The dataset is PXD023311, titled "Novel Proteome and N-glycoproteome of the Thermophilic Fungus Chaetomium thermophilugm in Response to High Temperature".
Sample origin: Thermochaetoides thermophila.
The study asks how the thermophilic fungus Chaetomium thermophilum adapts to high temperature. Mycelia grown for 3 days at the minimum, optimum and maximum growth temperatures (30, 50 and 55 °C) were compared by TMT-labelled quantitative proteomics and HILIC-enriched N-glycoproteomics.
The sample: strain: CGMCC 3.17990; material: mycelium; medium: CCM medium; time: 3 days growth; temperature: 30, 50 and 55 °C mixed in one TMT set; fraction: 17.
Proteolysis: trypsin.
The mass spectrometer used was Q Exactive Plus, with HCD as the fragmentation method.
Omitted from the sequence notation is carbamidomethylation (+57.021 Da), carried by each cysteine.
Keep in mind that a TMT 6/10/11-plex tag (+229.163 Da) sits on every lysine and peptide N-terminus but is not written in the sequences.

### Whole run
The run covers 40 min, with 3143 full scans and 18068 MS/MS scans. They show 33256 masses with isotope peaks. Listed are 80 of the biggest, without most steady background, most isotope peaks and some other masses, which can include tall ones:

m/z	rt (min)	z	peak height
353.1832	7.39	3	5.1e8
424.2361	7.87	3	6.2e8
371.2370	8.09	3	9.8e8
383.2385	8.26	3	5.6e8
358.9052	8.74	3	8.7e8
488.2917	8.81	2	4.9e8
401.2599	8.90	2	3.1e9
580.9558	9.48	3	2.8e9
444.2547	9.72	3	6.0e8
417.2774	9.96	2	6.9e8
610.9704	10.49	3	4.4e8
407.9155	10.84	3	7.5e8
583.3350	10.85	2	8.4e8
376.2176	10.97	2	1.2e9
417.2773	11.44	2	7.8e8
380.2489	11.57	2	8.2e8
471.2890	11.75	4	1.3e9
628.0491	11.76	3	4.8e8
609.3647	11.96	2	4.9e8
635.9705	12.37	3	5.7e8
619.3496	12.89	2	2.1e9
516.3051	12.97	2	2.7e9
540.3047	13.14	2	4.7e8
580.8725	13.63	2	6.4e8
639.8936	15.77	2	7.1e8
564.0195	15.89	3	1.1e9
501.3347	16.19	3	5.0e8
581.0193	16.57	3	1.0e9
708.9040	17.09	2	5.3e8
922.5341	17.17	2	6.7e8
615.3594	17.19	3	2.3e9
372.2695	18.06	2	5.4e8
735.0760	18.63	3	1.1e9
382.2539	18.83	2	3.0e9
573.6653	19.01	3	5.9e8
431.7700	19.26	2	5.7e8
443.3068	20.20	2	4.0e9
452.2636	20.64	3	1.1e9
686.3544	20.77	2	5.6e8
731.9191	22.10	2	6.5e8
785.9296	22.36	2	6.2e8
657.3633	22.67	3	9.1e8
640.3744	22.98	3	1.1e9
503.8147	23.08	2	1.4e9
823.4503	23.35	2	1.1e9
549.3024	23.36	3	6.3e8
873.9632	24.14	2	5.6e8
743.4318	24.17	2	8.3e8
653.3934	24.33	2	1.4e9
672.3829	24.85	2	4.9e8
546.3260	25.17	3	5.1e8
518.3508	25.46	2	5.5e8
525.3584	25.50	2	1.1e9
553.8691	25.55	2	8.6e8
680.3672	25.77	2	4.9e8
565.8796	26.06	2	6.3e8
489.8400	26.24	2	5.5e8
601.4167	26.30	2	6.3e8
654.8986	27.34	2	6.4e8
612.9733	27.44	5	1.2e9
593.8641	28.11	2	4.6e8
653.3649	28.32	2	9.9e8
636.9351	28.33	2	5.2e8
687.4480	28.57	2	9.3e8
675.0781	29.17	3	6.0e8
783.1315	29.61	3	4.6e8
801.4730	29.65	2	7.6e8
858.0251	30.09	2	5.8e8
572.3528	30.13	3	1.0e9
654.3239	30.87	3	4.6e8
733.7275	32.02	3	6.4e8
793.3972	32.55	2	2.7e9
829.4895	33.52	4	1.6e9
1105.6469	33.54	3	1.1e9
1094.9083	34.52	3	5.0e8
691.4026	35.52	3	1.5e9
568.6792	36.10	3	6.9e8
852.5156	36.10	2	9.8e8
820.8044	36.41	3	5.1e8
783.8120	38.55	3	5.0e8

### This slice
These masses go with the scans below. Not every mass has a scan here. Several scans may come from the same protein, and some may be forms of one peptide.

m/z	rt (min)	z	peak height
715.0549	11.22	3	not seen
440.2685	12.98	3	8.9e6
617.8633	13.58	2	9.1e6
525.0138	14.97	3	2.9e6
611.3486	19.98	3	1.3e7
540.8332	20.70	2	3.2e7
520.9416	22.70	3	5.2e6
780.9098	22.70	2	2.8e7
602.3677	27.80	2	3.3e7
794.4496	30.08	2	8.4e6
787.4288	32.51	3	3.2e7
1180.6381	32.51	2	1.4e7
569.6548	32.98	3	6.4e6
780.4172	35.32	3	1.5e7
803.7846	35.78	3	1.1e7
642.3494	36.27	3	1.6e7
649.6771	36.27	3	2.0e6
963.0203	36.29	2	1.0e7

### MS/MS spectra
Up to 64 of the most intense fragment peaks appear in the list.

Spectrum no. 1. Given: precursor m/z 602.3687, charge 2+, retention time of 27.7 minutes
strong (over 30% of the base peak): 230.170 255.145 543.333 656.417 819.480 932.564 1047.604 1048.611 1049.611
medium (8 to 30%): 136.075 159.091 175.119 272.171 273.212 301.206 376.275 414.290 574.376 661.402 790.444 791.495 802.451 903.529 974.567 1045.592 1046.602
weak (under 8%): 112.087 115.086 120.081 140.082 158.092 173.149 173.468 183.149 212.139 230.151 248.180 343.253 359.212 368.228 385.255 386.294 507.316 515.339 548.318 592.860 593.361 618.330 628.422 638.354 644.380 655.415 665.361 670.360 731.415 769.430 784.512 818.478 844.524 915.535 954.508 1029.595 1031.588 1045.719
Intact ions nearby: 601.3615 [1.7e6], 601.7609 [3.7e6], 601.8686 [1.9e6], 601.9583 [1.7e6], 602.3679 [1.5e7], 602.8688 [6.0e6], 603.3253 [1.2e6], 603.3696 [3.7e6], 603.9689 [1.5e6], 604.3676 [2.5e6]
Proposed peptide: ALELYIPR (almost certain)
Marked peaks:
112.087: immonium R-17
136.075: immonium Y
158.092: y1-17
175.119: y1
230.170: whole tag
255.145: y2-17
272.171: y2
273.212: a1
301.206: b1
368.228: y3-17
385.255: y3
386.294: a2
414.290: b2
515.339: a3
543.333: b3
548.318: y4
593.361: parent-18^2
628.422: a4
644.380: y5-17
656.417: b4
661.402: y5
790.444: y6
819.480: b5
903.529: y7
932.564: b6

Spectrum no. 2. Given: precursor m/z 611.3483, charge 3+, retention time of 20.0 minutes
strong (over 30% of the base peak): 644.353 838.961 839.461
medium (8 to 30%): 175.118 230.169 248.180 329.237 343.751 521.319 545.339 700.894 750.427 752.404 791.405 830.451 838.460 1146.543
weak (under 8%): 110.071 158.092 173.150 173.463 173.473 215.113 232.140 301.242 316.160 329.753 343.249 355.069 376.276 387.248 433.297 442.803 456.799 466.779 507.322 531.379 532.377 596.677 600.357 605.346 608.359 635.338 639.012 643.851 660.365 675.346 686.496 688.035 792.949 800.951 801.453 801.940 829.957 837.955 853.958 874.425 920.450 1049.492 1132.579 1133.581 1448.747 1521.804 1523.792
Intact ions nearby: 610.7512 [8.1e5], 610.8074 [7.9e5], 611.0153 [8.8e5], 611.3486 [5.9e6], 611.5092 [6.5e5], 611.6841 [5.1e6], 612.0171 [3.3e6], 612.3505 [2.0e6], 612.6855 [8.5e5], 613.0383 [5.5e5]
Proposed peptide: VKPEEMDLVTGR (almost certain)
Marked peaks:
158.092: y1-17
175.118: y1
215.113: y2-17
230.169: whole tag
232.140: y2
301.242: a1
316.160: y3-17
329.237: b1
343.751: b2^2
456.799: b4^2
521.319: b5^2
545.339: y5
605.346: parent-18^3
644.353: b7^2
660.365: y6
686.496: b2
700.894: b8^2
750.427: b9^2
752.404: y11^2
791.405: y7
800.951: b10^2
801.453: b10^2 M+1
920.450: y8
1049.492: y9
1146.543: y10

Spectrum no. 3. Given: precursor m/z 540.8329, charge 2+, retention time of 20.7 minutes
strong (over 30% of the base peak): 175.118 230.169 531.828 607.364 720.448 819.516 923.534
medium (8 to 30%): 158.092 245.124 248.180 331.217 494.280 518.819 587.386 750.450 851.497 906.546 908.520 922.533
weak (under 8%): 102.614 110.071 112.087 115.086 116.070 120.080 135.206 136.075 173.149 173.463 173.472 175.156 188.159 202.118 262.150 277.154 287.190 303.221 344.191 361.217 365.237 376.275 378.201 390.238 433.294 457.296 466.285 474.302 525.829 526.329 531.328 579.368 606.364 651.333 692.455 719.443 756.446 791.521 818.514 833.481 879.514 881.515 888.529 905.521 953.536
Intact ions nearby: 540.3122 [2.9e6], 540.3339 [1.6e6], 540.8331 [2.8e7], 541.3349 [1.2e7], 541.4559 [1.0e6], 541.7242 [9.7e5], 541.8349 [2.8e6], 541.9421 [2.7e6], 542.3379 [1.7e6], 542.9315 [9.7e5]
Proposed peptide: TYLLVSR (almost certain)
Marked peaks:
112.087: immonium R-17
136.075: immonium Y
158.092: y1-17
175.118: y1
230.169: whole tag
245.124: y2-17
262.150: y2
277.154: int YL
303.221: a1
331.217: b1
344.191: y3-17
361.217: y3
390.238: int YLL
466.285: a2
474.302: y4
494.280: b2
531.828: parent-18^2
579.368: a3
587.386: y5
607.364: b3
692.455: a4
720.448: b4
750.450: y6
791.521: a5
819.516: b5
888.529: b6-18
906.546: b6

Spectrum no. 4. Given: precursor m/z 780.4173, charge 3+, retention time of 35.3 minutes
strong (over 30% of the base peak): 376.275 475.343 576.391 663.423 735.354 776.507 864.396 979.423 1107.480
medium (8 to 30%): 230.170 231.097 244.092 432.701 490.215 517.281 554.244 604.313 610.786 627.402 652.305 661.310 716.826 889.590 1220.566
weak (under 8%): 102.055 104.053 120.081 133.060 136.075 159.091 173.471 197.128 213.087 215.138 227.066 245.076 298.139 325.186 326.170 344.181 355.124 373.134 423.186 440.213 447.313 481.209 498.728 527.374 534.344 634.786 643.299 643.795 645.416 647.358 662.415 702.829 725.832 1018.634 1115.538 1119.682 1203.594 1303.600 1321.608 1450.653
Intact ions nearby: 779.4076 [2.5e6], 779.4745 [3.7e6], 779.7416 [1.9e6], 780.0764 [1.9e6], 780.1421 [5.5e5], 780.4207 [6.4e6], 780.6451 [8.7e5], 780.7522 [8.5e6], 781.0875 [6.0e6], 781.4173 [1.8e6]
Proposed peptide: TADSMEDQLTELISTVK (almost certain)
Marked peaks:
102.055: immonium E
104.053: immonium M
197.128: int LT-18
213.087: int TE-18
215.138: int LT
227.066: int ED-18
230.170: whole tag
231.097: int TE
244.092: int DQ
245.076: int ED
326.170: int LTE-18
344.181: int LTE
355.124: int EDQ-18
373.134: int EDQ
376.275: y1
475.343: y2
517.281: b3
576.391: y3
604.313: b4
645.416: y4-18
663.423: y4
735.354: b5
776.507: y5
864.396: b6
889.590: y6
979.423: b7
1018.634: y7
1107.480: b8
1119.682: y8
1220.566: b9
1303.600: b10-18
1321.608: b10
1450.653: b11

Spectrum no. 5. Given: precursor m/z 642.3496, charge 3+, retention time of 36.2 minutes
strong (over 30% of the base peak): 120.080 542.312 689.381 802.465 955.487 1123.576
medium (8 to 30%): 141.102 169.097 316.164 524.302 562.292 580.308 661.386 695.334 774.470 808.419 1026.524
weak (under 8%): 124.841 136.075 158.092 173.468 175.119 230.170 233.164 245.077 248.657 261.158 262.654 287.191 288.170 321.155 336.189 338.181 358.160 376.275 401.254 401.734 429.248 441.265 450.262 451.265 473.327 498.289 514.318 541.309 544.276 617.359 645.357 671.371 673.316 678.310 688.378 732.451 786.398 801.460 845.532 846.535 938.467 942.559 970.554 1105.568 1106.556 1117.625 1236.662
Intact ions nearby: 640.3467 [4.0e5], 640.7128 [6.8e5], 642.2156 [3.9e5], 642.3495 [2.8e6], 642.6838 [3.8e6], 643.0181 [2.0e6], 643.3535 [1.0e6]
Proposed peptide: GPGTFLPAFLDELYR (almost certain)
Marked peaks:
120.080: immonium F
136.075: immonium Y
141.102: int PA-28
158.092: y1-17
169.097: int PA
175.119: y1
230.170: whole tag
233.164: int FL-28
245.077: int DE
261.158: int FL
287.191: b1
316.164: int PAF
321.155: y2-17
338.181: y2
358.160: int LDE
429.248: int FLPA
441.265: b3
451.265: y3
514.318: a4
524.302: b4-18
542.312: b4
544.276: int PAFLD
562.292: y9^2
580.308: y4
661.386: a5
671.371: b5-18
673.316: int PAFLDE
678.310: y5-17
689.381: b5
695.334: y5
774.470: a6
802.465: b6
808.419: y6
938.467: y7-17
942.559: a8
955.487: y7
970.554: b8
1026.524: y8
1105.568: y9-18
1106.556: y9-17
1117.625: b9
1123.576: y9
1236.662: y10

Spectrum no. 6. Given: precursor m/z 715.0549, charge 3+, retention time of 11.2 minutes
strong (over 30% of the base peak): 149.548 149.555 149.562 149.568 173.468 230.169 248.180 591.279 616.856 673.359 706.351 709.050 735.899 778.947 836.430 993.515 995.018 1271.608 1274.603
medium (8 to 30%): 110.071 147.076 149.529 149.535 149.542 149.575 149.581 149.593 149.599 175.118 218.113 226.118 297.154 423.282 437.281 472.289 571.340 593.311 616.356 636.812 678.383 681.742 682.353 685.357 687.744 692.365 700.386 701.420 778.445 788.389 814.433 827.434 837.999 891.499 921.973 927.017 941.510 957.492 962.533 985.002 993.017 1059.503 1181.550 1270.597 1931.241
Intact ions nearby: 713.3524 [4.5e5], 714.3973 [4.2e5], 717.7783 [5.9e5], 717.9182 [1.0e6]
Proposed peptide: ASQKPNGVDDNSPISR (almost certain)
Marked peaks:
175.118: y1
230.169: whole tag
437.281: b4^2
472.289: y4
571.340: b7^2
673.359: y6
678.383: b9^2
709.050: parent-18^3
735.899: b10^2
788.389: y7
814.433: y13^2
827.434: b12-18^2
836.430: b12^2
921.973: y15^2
941.510: b14^2
1059.503: y10
1270.597: y12
1271.608: y12 M+1

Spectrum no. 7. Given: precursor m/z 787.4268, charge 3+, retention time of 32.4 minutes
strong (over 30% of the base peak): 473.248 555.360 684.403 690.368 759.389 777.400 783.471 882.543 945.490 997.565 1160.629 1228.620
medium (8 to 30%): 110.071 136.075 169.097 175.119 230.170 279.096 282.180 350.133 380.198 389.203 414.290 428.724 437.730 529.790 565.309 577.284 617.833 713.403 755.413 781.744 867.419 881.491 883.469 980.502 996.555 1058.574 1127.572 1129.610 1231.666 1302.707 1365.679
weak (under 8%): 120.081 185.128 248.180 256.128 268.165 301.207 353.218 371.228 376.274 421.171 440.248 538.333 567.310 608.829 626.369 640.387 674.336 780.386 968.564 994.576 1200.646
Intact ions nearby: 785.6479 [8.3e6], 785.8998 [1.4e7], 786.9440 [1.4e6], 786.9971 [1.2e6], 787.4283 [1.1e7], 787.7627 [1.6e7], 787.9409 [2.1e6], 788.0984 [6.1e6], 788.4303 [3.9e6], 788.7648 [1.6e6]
Proposed peptide: M(ox)AEISPALAAYDVVEPVALR (almost certain)
Marked peaks:
136.075: immonium Y
169.097: int PA
175.119: y1
185.128: int AL
230.170: whole tag
256.128: int SPA
268.165: int PVA
279.096: int YD
282.180: int PAL
350.133: int AYD
353.218: int PALA
421.171: int AAYD
538.333: y5-17
555.360: y5
577.284: b3
626.369: b4-64
684.403: y6
690.368: b4
713.403: b5-64
759.389: b5-18
777.400: b5
783.471: y7
881.491: b7-64
882.543: y8
945.490: b7
994.576: b8-64
997.565: y9
1058.574: b8
1129.610: b9
1160.629: y10
1200.646: b10
1231.666: y11
1302.707: y12

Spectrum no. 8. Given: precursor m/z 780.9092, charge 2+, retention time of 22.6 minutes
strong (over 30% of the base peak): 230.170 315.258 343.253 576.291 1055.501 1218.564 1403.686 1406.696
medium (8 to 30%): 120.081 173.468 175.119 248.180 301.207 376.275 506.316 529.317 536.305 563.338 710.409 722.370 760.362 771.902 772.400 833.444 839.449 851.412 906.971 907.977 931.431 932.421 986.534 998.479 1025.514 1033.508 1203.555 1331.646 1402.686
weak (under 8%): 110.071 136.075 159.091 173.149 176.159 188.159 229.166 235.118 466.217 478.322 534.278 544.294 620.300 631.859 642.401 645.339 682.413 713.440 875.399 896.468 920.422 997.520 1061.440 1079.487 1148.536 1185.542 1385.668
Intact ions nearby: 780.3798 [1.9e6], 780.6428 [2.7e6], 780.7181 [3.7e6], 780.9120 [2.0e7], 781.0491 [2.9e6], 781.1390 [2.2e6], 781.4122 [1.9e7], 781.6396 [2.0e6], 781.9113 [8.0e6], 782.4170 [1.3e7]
Proposed peptide: IYGFEGECK (almost certain)
Marked peaks:
120.081: immonium F
136.075: immonium Y
230.170: whole tag
315.258: a1
343.253: b1
376.275: y1
478.322: a2
506.316: b2
536.305: y2
563.338: b3
682.413: a4
710.409: b4
722.370: y4
771.902: parent-18^2
772.400: parent-17^2
839.449: b5
851.412: y5
896.468: b6
997.520: a7
998.479: y6
1025.514: b7
1055.501: y7
1185.542: b8
1218.564: y8
Further peaks fit a co-eluting peptide: AENTDNGFVEPNKFNTADIICHR (4+), giving y1 175.119, b3 544.294, b4 645.339, b5 760.362, b7 931.431

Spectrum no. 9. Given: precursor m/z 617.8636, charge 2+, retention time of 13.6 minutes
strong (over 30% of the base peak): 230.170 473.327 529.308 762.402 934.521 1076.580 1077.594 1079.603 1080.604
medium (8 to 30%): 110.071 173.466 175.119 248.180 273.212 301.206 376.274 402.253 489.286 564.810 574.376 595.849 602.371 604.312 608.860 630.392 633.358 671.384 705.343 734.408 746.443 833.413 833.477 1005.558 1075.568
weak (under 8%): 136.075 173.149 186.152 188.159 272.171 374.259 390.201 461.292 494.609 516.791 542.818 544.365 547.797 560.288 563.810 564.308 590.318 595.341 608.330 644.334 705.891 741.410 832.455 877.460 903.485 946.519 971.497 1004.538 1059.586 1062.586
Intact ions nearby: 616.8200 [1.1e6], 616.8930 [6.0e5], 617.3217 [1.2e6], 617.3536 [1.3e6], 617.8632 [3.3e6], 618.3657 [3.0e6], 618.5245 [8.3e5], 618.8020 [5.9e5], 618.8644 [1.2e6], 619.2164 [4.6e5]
Proposed peptide: ATSLCPK (almost certain)
Marked peaks:
230.170: whole tag
273.212: a1
301.206: b1
374.259: a2
376.274: y1
402.253: b2
461.292: a3
473.327: y2
489.286: b3
574.376: a4
602.371: b4
608.860: parent-18^2
633.358: y3
734.408: a5
746.443: y4
762.402: b5
833.477: y5
934.521: y6
Further peaks fit a co-eluting peptide: TASDTQLIR (2+), giving y1 175.119, b4 604.312, y5 630.392, y7 832.455, b6 833.413, y8 903.485, b8 1059.586

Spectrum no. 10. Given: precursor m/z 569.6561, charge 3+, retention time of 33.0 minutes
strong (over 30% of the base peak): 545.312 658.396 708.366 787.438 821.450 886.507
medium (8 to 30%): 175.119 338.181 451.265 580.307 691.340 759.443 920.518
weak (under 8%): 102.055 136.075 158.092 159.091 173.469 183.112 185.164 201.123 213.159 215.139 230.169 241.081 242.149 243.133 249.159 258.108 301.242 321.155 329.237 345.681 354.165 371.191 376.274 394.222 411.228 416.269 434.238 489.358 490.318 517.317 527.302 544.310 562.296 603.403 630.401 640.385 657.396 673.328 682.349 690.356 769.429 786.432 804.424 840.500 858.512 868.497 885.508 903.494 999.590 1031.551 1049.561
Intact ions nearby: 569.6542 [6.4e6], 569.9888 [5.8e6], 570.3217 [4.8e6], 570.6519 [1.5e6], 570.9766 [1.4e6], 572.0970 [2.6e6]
Proposed peptide: VSELEVIQELYR (almost certain)
Marked peaks:
102.055: immonium E
136.075: immonium Y
158.092: y1-17
175.119: y1
185.164: int VI-28
213.159: int VI
215.139: int EL-28
230.169: whole tag
242.149: int IQ
243.133: int EL
258.108: int QE
301.242: a1
321.155: y2-17
329.237: b1
338.181: y2
345.681: y5-18^2
371.191: int IQE
411.228: y6^2
416.269: b2
434.238: y3-17
451.265: y3
517.317: a3
527.302: b3-18
545.312: b3
562.296: y4-18
580.307: y4
630.401: a4
640.385: b4-18
658.396: b4
690.356: y5-18
691.340: y5-17
708.366: y5
759.443: a5
769.429: b5-18
787.438: b5
804.424: y6-17
821.450: y6
858.512: a6
868.497: b6-18
886.507: b6
903.494: y7-17
920.518: y7
999.590: b7
1031.551: y8-18
1049.561: y8

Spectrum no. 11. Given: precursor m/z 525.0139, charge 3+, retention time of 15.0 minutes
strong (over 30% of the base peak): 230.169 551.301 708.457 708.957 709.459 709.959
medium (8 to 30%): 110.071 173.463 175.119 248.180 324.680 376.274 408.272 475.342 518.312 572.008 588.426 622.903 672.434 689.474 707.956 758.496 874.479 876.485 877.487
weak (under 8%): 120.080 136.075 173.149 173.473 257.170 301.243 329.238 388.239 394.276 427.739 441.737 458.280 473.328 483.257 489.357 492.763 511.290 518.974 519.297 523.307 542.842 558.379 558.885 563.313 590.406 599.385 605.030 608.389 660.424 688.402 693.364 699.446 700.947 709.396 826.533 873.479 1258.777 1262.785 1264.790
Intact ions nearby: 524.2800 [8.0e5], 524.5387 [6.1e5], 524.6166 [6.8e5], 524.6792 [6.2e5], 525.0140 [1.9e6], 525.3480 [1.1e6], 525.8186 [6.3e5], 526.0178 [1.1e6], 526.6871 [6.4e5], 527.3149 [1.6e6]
Proposed peptide: VEKPATLK (highly likely)
Marked peaks:
230.169: whole tag
301.243: a1
329.238: b1
376.274: y1
408.272: b3^2
458.280: b2
489.357: y2
542.842: b6^2
558.379: y6^2
558.885: y6^2 M+1
590.406: y3
599.385: b7^2
622.903: y7^2
758.496: y5

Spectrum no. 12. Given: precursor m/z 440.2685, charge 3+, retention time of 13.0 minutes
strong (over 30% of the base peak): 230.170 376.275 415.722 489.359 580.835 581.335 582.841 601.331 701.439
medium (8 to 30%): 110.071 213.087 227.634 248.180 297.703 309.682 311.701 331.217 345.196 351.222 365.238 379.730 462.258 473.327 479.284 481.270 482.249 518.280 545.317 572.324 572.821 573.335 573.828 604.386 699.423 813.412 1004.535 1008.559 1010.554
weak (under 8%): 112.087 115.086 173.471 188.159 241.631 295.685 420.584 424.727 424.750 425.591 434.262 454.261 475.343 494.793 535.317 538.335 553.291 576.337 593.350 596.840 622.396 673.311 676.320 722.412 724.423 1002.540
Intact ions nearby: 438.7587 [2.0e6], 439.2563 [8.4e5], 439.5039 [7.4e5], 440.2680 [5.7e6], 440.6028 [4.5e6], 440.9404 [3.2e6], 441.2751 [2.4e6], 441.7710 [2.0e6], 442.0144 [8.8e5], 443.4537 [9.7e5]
Proposed peptide: TMRPDLK (almost certain)
Marked peaks:
112.087: immonium R-17
230.170: whole tag
309.682: b3^2
331.217: b1
351.222: y4^2
376.275: y1
415.722: b5^2
434.262: parent-18^3
462.258: b2
489.359: y2
494.793: y6^2
601.331: b3-17
604.386: y3
701.439: y4
813.412: b5-17

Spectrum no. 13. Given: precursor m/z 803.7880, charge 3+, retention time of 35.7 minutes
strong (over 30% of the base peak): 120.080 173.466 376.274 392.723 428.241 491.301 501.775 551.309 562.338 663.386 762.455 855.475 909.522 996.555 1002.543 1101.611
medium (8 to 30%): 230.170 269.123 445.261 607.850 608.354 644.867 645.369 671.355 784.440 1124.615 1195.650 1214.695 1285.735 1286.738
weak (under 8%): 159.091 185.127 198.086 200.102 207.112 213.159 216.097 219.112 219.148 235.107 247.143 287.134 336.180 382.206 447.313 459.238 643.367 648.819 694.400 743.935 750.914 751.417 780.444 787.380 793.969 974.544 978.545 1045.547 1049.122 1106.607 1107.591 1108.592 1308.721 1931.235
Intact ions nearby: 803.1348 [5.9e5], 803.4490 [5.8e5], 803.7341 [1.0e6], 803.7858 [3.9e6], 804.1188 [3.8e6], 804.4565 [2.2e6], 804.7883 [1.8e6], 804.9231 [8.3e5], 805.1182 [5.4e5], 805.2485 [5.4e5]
Proposed peptide: TNPELAFVIAQSFVTADK (almost certain)
Marked peaks:
120.080: immonium F
185.127: int LA
198.086: int QS-18
200.102: int AQ
207.112: int SF-28
213.159: int VI
216.097: int QS
219.112: int AF
219.148: int FV-28
230.170: whole tag
235.107: int SF
247.143: int FV
269.123: int AQS-18
287.134: int AQS
376.274: y1
445.261: b2
491.301: y2
562.338: y3
645.369: y4-18
663.386: y4
671.355: b4
762.455: y5
784.440: b5
855.475: b6
909.522: y6
974.544: a7
978.545: y7-18
996.555: y7
1002.543: b7
1101.611: b8
1106.607: y8-18
1107.591: y8-17
1108.592: y8-17 M+1
1124.615: y8
1195.650: y9
1214.695: b9
1285.735: b10
1286.738: b10 M+1

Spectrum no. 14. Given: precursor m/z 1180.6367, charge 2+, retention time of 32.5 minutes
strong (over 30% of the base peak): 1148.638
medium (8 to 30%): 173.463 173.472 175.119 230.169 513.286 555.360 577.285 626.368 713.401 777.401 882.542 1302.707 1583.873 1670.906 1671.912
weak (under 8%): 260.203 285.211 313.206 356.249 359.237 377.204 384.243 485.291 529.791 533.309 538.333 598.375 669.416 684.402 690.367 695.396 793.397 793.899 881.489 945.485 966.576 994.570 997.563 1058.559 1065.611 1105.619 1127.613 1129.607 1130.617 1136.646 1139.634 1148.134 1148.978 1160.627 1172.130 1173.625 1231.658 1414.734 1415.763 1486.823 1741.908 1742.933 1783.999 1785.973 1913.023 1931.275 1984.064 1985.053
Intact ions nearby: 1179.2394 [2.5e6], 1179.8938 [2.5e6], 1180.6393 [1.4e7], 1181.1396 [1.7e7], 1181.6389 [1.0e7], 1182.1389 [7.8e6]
Same neutral mass as scan 7, in a different charge state and at about the same time. Recurring here: that scan's y1, y5, y6, y8, y9, y10, y11 and y12.
Proposed peptide: M(ox)AEISPALAAYDVVEPVALR (almost certain)
Marked peaks:
175.119: y1
230.169: whole tag
359.237: y3
377.204: b1
384.243: b2-64
513.286: b3-64
538.333: y5-17
555.360: y5
577.285: b3
626.368: b4-64
684.402: y6
690.367: b4
713.401: b5-64
777.401: b5
881.489: b7-64
882.542: y8
945.485: b7
994.570: b8-64
997.563: y9
1058.559: b8
1065.611: b9-64
1129.607: b9
1130.617: b9 M+1
1136.646: b10-64
1148.638: parent-64^2
1160.627: y10
1172.130: parent-17^2
1231.658: y11
1302.707: y12
1414.734: b12-64
1486.823: y14
1583.873: y15
1670.906: y16
1671.912: y16 M+1
1741.908: b15-64
1783.999: y17
1913.023: y18
1984.064: y19
1985.053: y19 M+1

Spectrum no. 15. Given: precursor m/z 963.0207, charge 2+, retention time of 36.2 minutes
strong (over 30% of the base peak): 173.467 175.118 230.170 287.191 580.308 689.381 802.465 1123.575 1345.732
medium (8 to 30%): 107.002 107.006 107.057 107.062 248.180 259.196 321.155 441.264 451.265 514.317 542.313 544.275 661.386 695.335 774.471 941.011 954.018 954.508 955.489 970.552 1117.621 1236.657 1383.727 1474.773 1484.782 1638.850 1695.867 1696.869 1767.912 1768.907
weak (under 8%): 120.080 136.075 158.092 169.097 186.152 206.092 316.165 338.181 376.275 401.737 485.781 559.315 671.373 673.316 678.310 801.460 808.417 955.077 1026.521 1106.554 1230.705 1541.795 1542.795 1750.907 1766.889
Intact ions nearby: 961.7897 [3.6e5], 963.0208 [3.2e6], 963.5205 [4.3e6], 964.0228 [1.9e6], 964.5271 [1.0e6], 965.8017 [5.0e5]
The same neutral mass as scan 5, at another charge and at about the same time. Shared peaks include that scan's y3, y4, y5, y6, y7, y8, y9 and y10.
Proposed peptide: GPGTFLPAFLDELYR (almost certain)
Marked peaks:
120.080: immonium F
136.075: immonium Y
158.092: y1-17
169.097: int PA
175.118: y1
230.170: whole tag
259.196: a1
287.191: b1
316.165: int PAF
321.155: y2-17
338.181: y2
441.264: b3
451.265: y3
514.317: a4
542.313: b4
544.275: int PAFLD
580.308: y4
661.386: a5
671.373: b5-18
673.316: int PAFLDE
678.310: y5-17
689.381: b5
695.335: y5
774.471: a6
802.465: b6
808.417: y6
954.018: parent-18^2
954.508: parent-17^2
955.489: y7
970.552: b8
1026.521: y8
1106.554: y9-17
1117.621: b9
1123.575: y9
1230.705: b10
1236.657: y10
1345.732: b11
1383.727: y11
1474.773: b12
1484.782: y12
1541.795: y13
1542.795: y13 M+1
1638.850: y14
1750.907: b14

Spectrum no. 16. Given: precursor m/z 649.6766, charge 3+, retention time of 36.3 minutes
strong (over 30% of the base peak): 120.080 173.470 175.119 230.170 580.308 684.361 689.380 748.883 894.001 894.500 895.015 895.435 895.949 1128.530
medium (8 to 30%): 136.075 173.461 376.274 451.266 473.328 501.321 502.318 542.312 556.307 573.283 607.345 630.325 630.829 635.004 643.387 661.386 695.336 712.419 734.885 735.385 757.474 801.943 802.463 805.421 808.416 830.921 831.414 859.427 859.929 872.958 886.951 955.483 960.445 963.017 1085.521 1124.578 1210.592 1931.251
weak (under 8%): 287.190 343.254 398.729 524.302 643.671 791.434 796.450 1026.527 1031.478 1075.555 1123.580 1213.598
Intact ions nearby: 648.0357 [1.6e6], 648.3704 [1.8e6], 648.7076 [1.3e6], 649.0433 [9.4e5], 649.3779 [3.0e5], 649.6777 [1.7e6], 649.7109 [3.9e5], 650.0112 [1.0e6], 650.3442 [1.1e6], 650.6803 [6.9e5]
Proposed peptide: no confident match

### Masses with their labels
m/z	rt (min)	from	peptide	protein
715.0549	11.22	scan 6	ASQKPNGVDDNSPISR	Putative GATA zinc finger protein (G0S3V6)
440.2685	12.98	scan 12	TMRPDLK	Putative GATA zinc finger protein (G0S3V6)
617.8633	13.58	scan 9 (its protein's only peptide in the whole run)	ATSLCPK	Hexaprenyl pyrophosphate synthetase-like protein (G0S2C3) (rests on one peptide)
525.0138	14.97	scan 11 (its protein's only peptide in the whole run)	VEKPATLK	Uncharacterized protein (G0S0C0) (rests on one peptide)
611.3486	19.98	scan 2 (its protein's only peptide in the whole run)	VKPEEMDLVTGR	Amino acid permease-like protein (G0S3L2) (rests on one peptide)
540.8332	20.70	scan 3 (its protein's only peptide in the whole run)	TYLLVSR	Pyrroloquinoline quinone-dependent pyranose dehydrogenase beta-propeller domain-containing protein (G0SA61) (rests on one peptide)
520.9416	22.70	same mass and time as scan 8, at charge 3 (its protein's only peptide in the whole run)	IYGFEGECK	Serine/threonine-protein phosphatase (G0S7H5) (rests on one peptide)
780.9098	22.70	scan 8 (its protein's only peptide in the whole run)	IYGFEGECK	Serine/threonine-protein phosphatase (G0S7H5) (rests on one peptide)
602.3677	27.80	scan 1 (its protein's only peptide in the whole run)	ALELYIPR	Uncharacterized protein (G0S6V3) (rests on one peptide)
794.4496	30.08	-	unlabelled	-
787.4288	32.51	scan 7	M(ox)AEISPALAAYDVVEPVALR	NADH-ubiquinone oxidoreductase 78 kDa subunit, mitochondrial (G0RYA1)
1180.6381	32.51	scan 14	M(ox)AEISPALAAYDVVEPVALR	NADH-ubiquinone oxidoreductase 78 kDa subunit, mitochondrial (G0RYA1)
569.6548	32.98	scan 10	VSELEVIQELYR	Putative GATA zinc finger protein (G0S3V6)
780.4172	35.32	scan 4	TADSMEDQLTELISTVK	Galactokinase (G0S4K4)
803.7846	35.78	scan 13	TNPELAFVIAQSFVTADK	Galactokinase (G0S4K4)
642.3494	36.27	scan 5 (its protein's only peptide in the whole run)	GPGTFLPAFLDELYR	Thiamine biosynthetic bifunctional enzyme-like protein (G0S545) (rests on one peptide)
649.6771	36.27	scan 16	unlabelled	-
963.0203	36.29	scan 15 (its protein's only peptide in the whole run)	GPGTFLPAFLDELYR	Thiamine biosynthetic bifunctional enzyme-like protein (G0S545) (rests on one peptide)

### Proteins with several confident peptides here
- Scans 4 and 13: 2 peptides of Galactokinase (CTHT_0031320, G0S4K4, Chaetomium thermophilum). These scans cover residues 244-261 and 320-336 of its 519 residues.
- Scans 6, 10 and 12: 3 peptides of Putative GATA zinc finger protein (CTHT_0039030, G0S3V6, Chaetomium thermophilum). These scans cover residues 393-399, 451-466 and 530-541 of its 651 residues.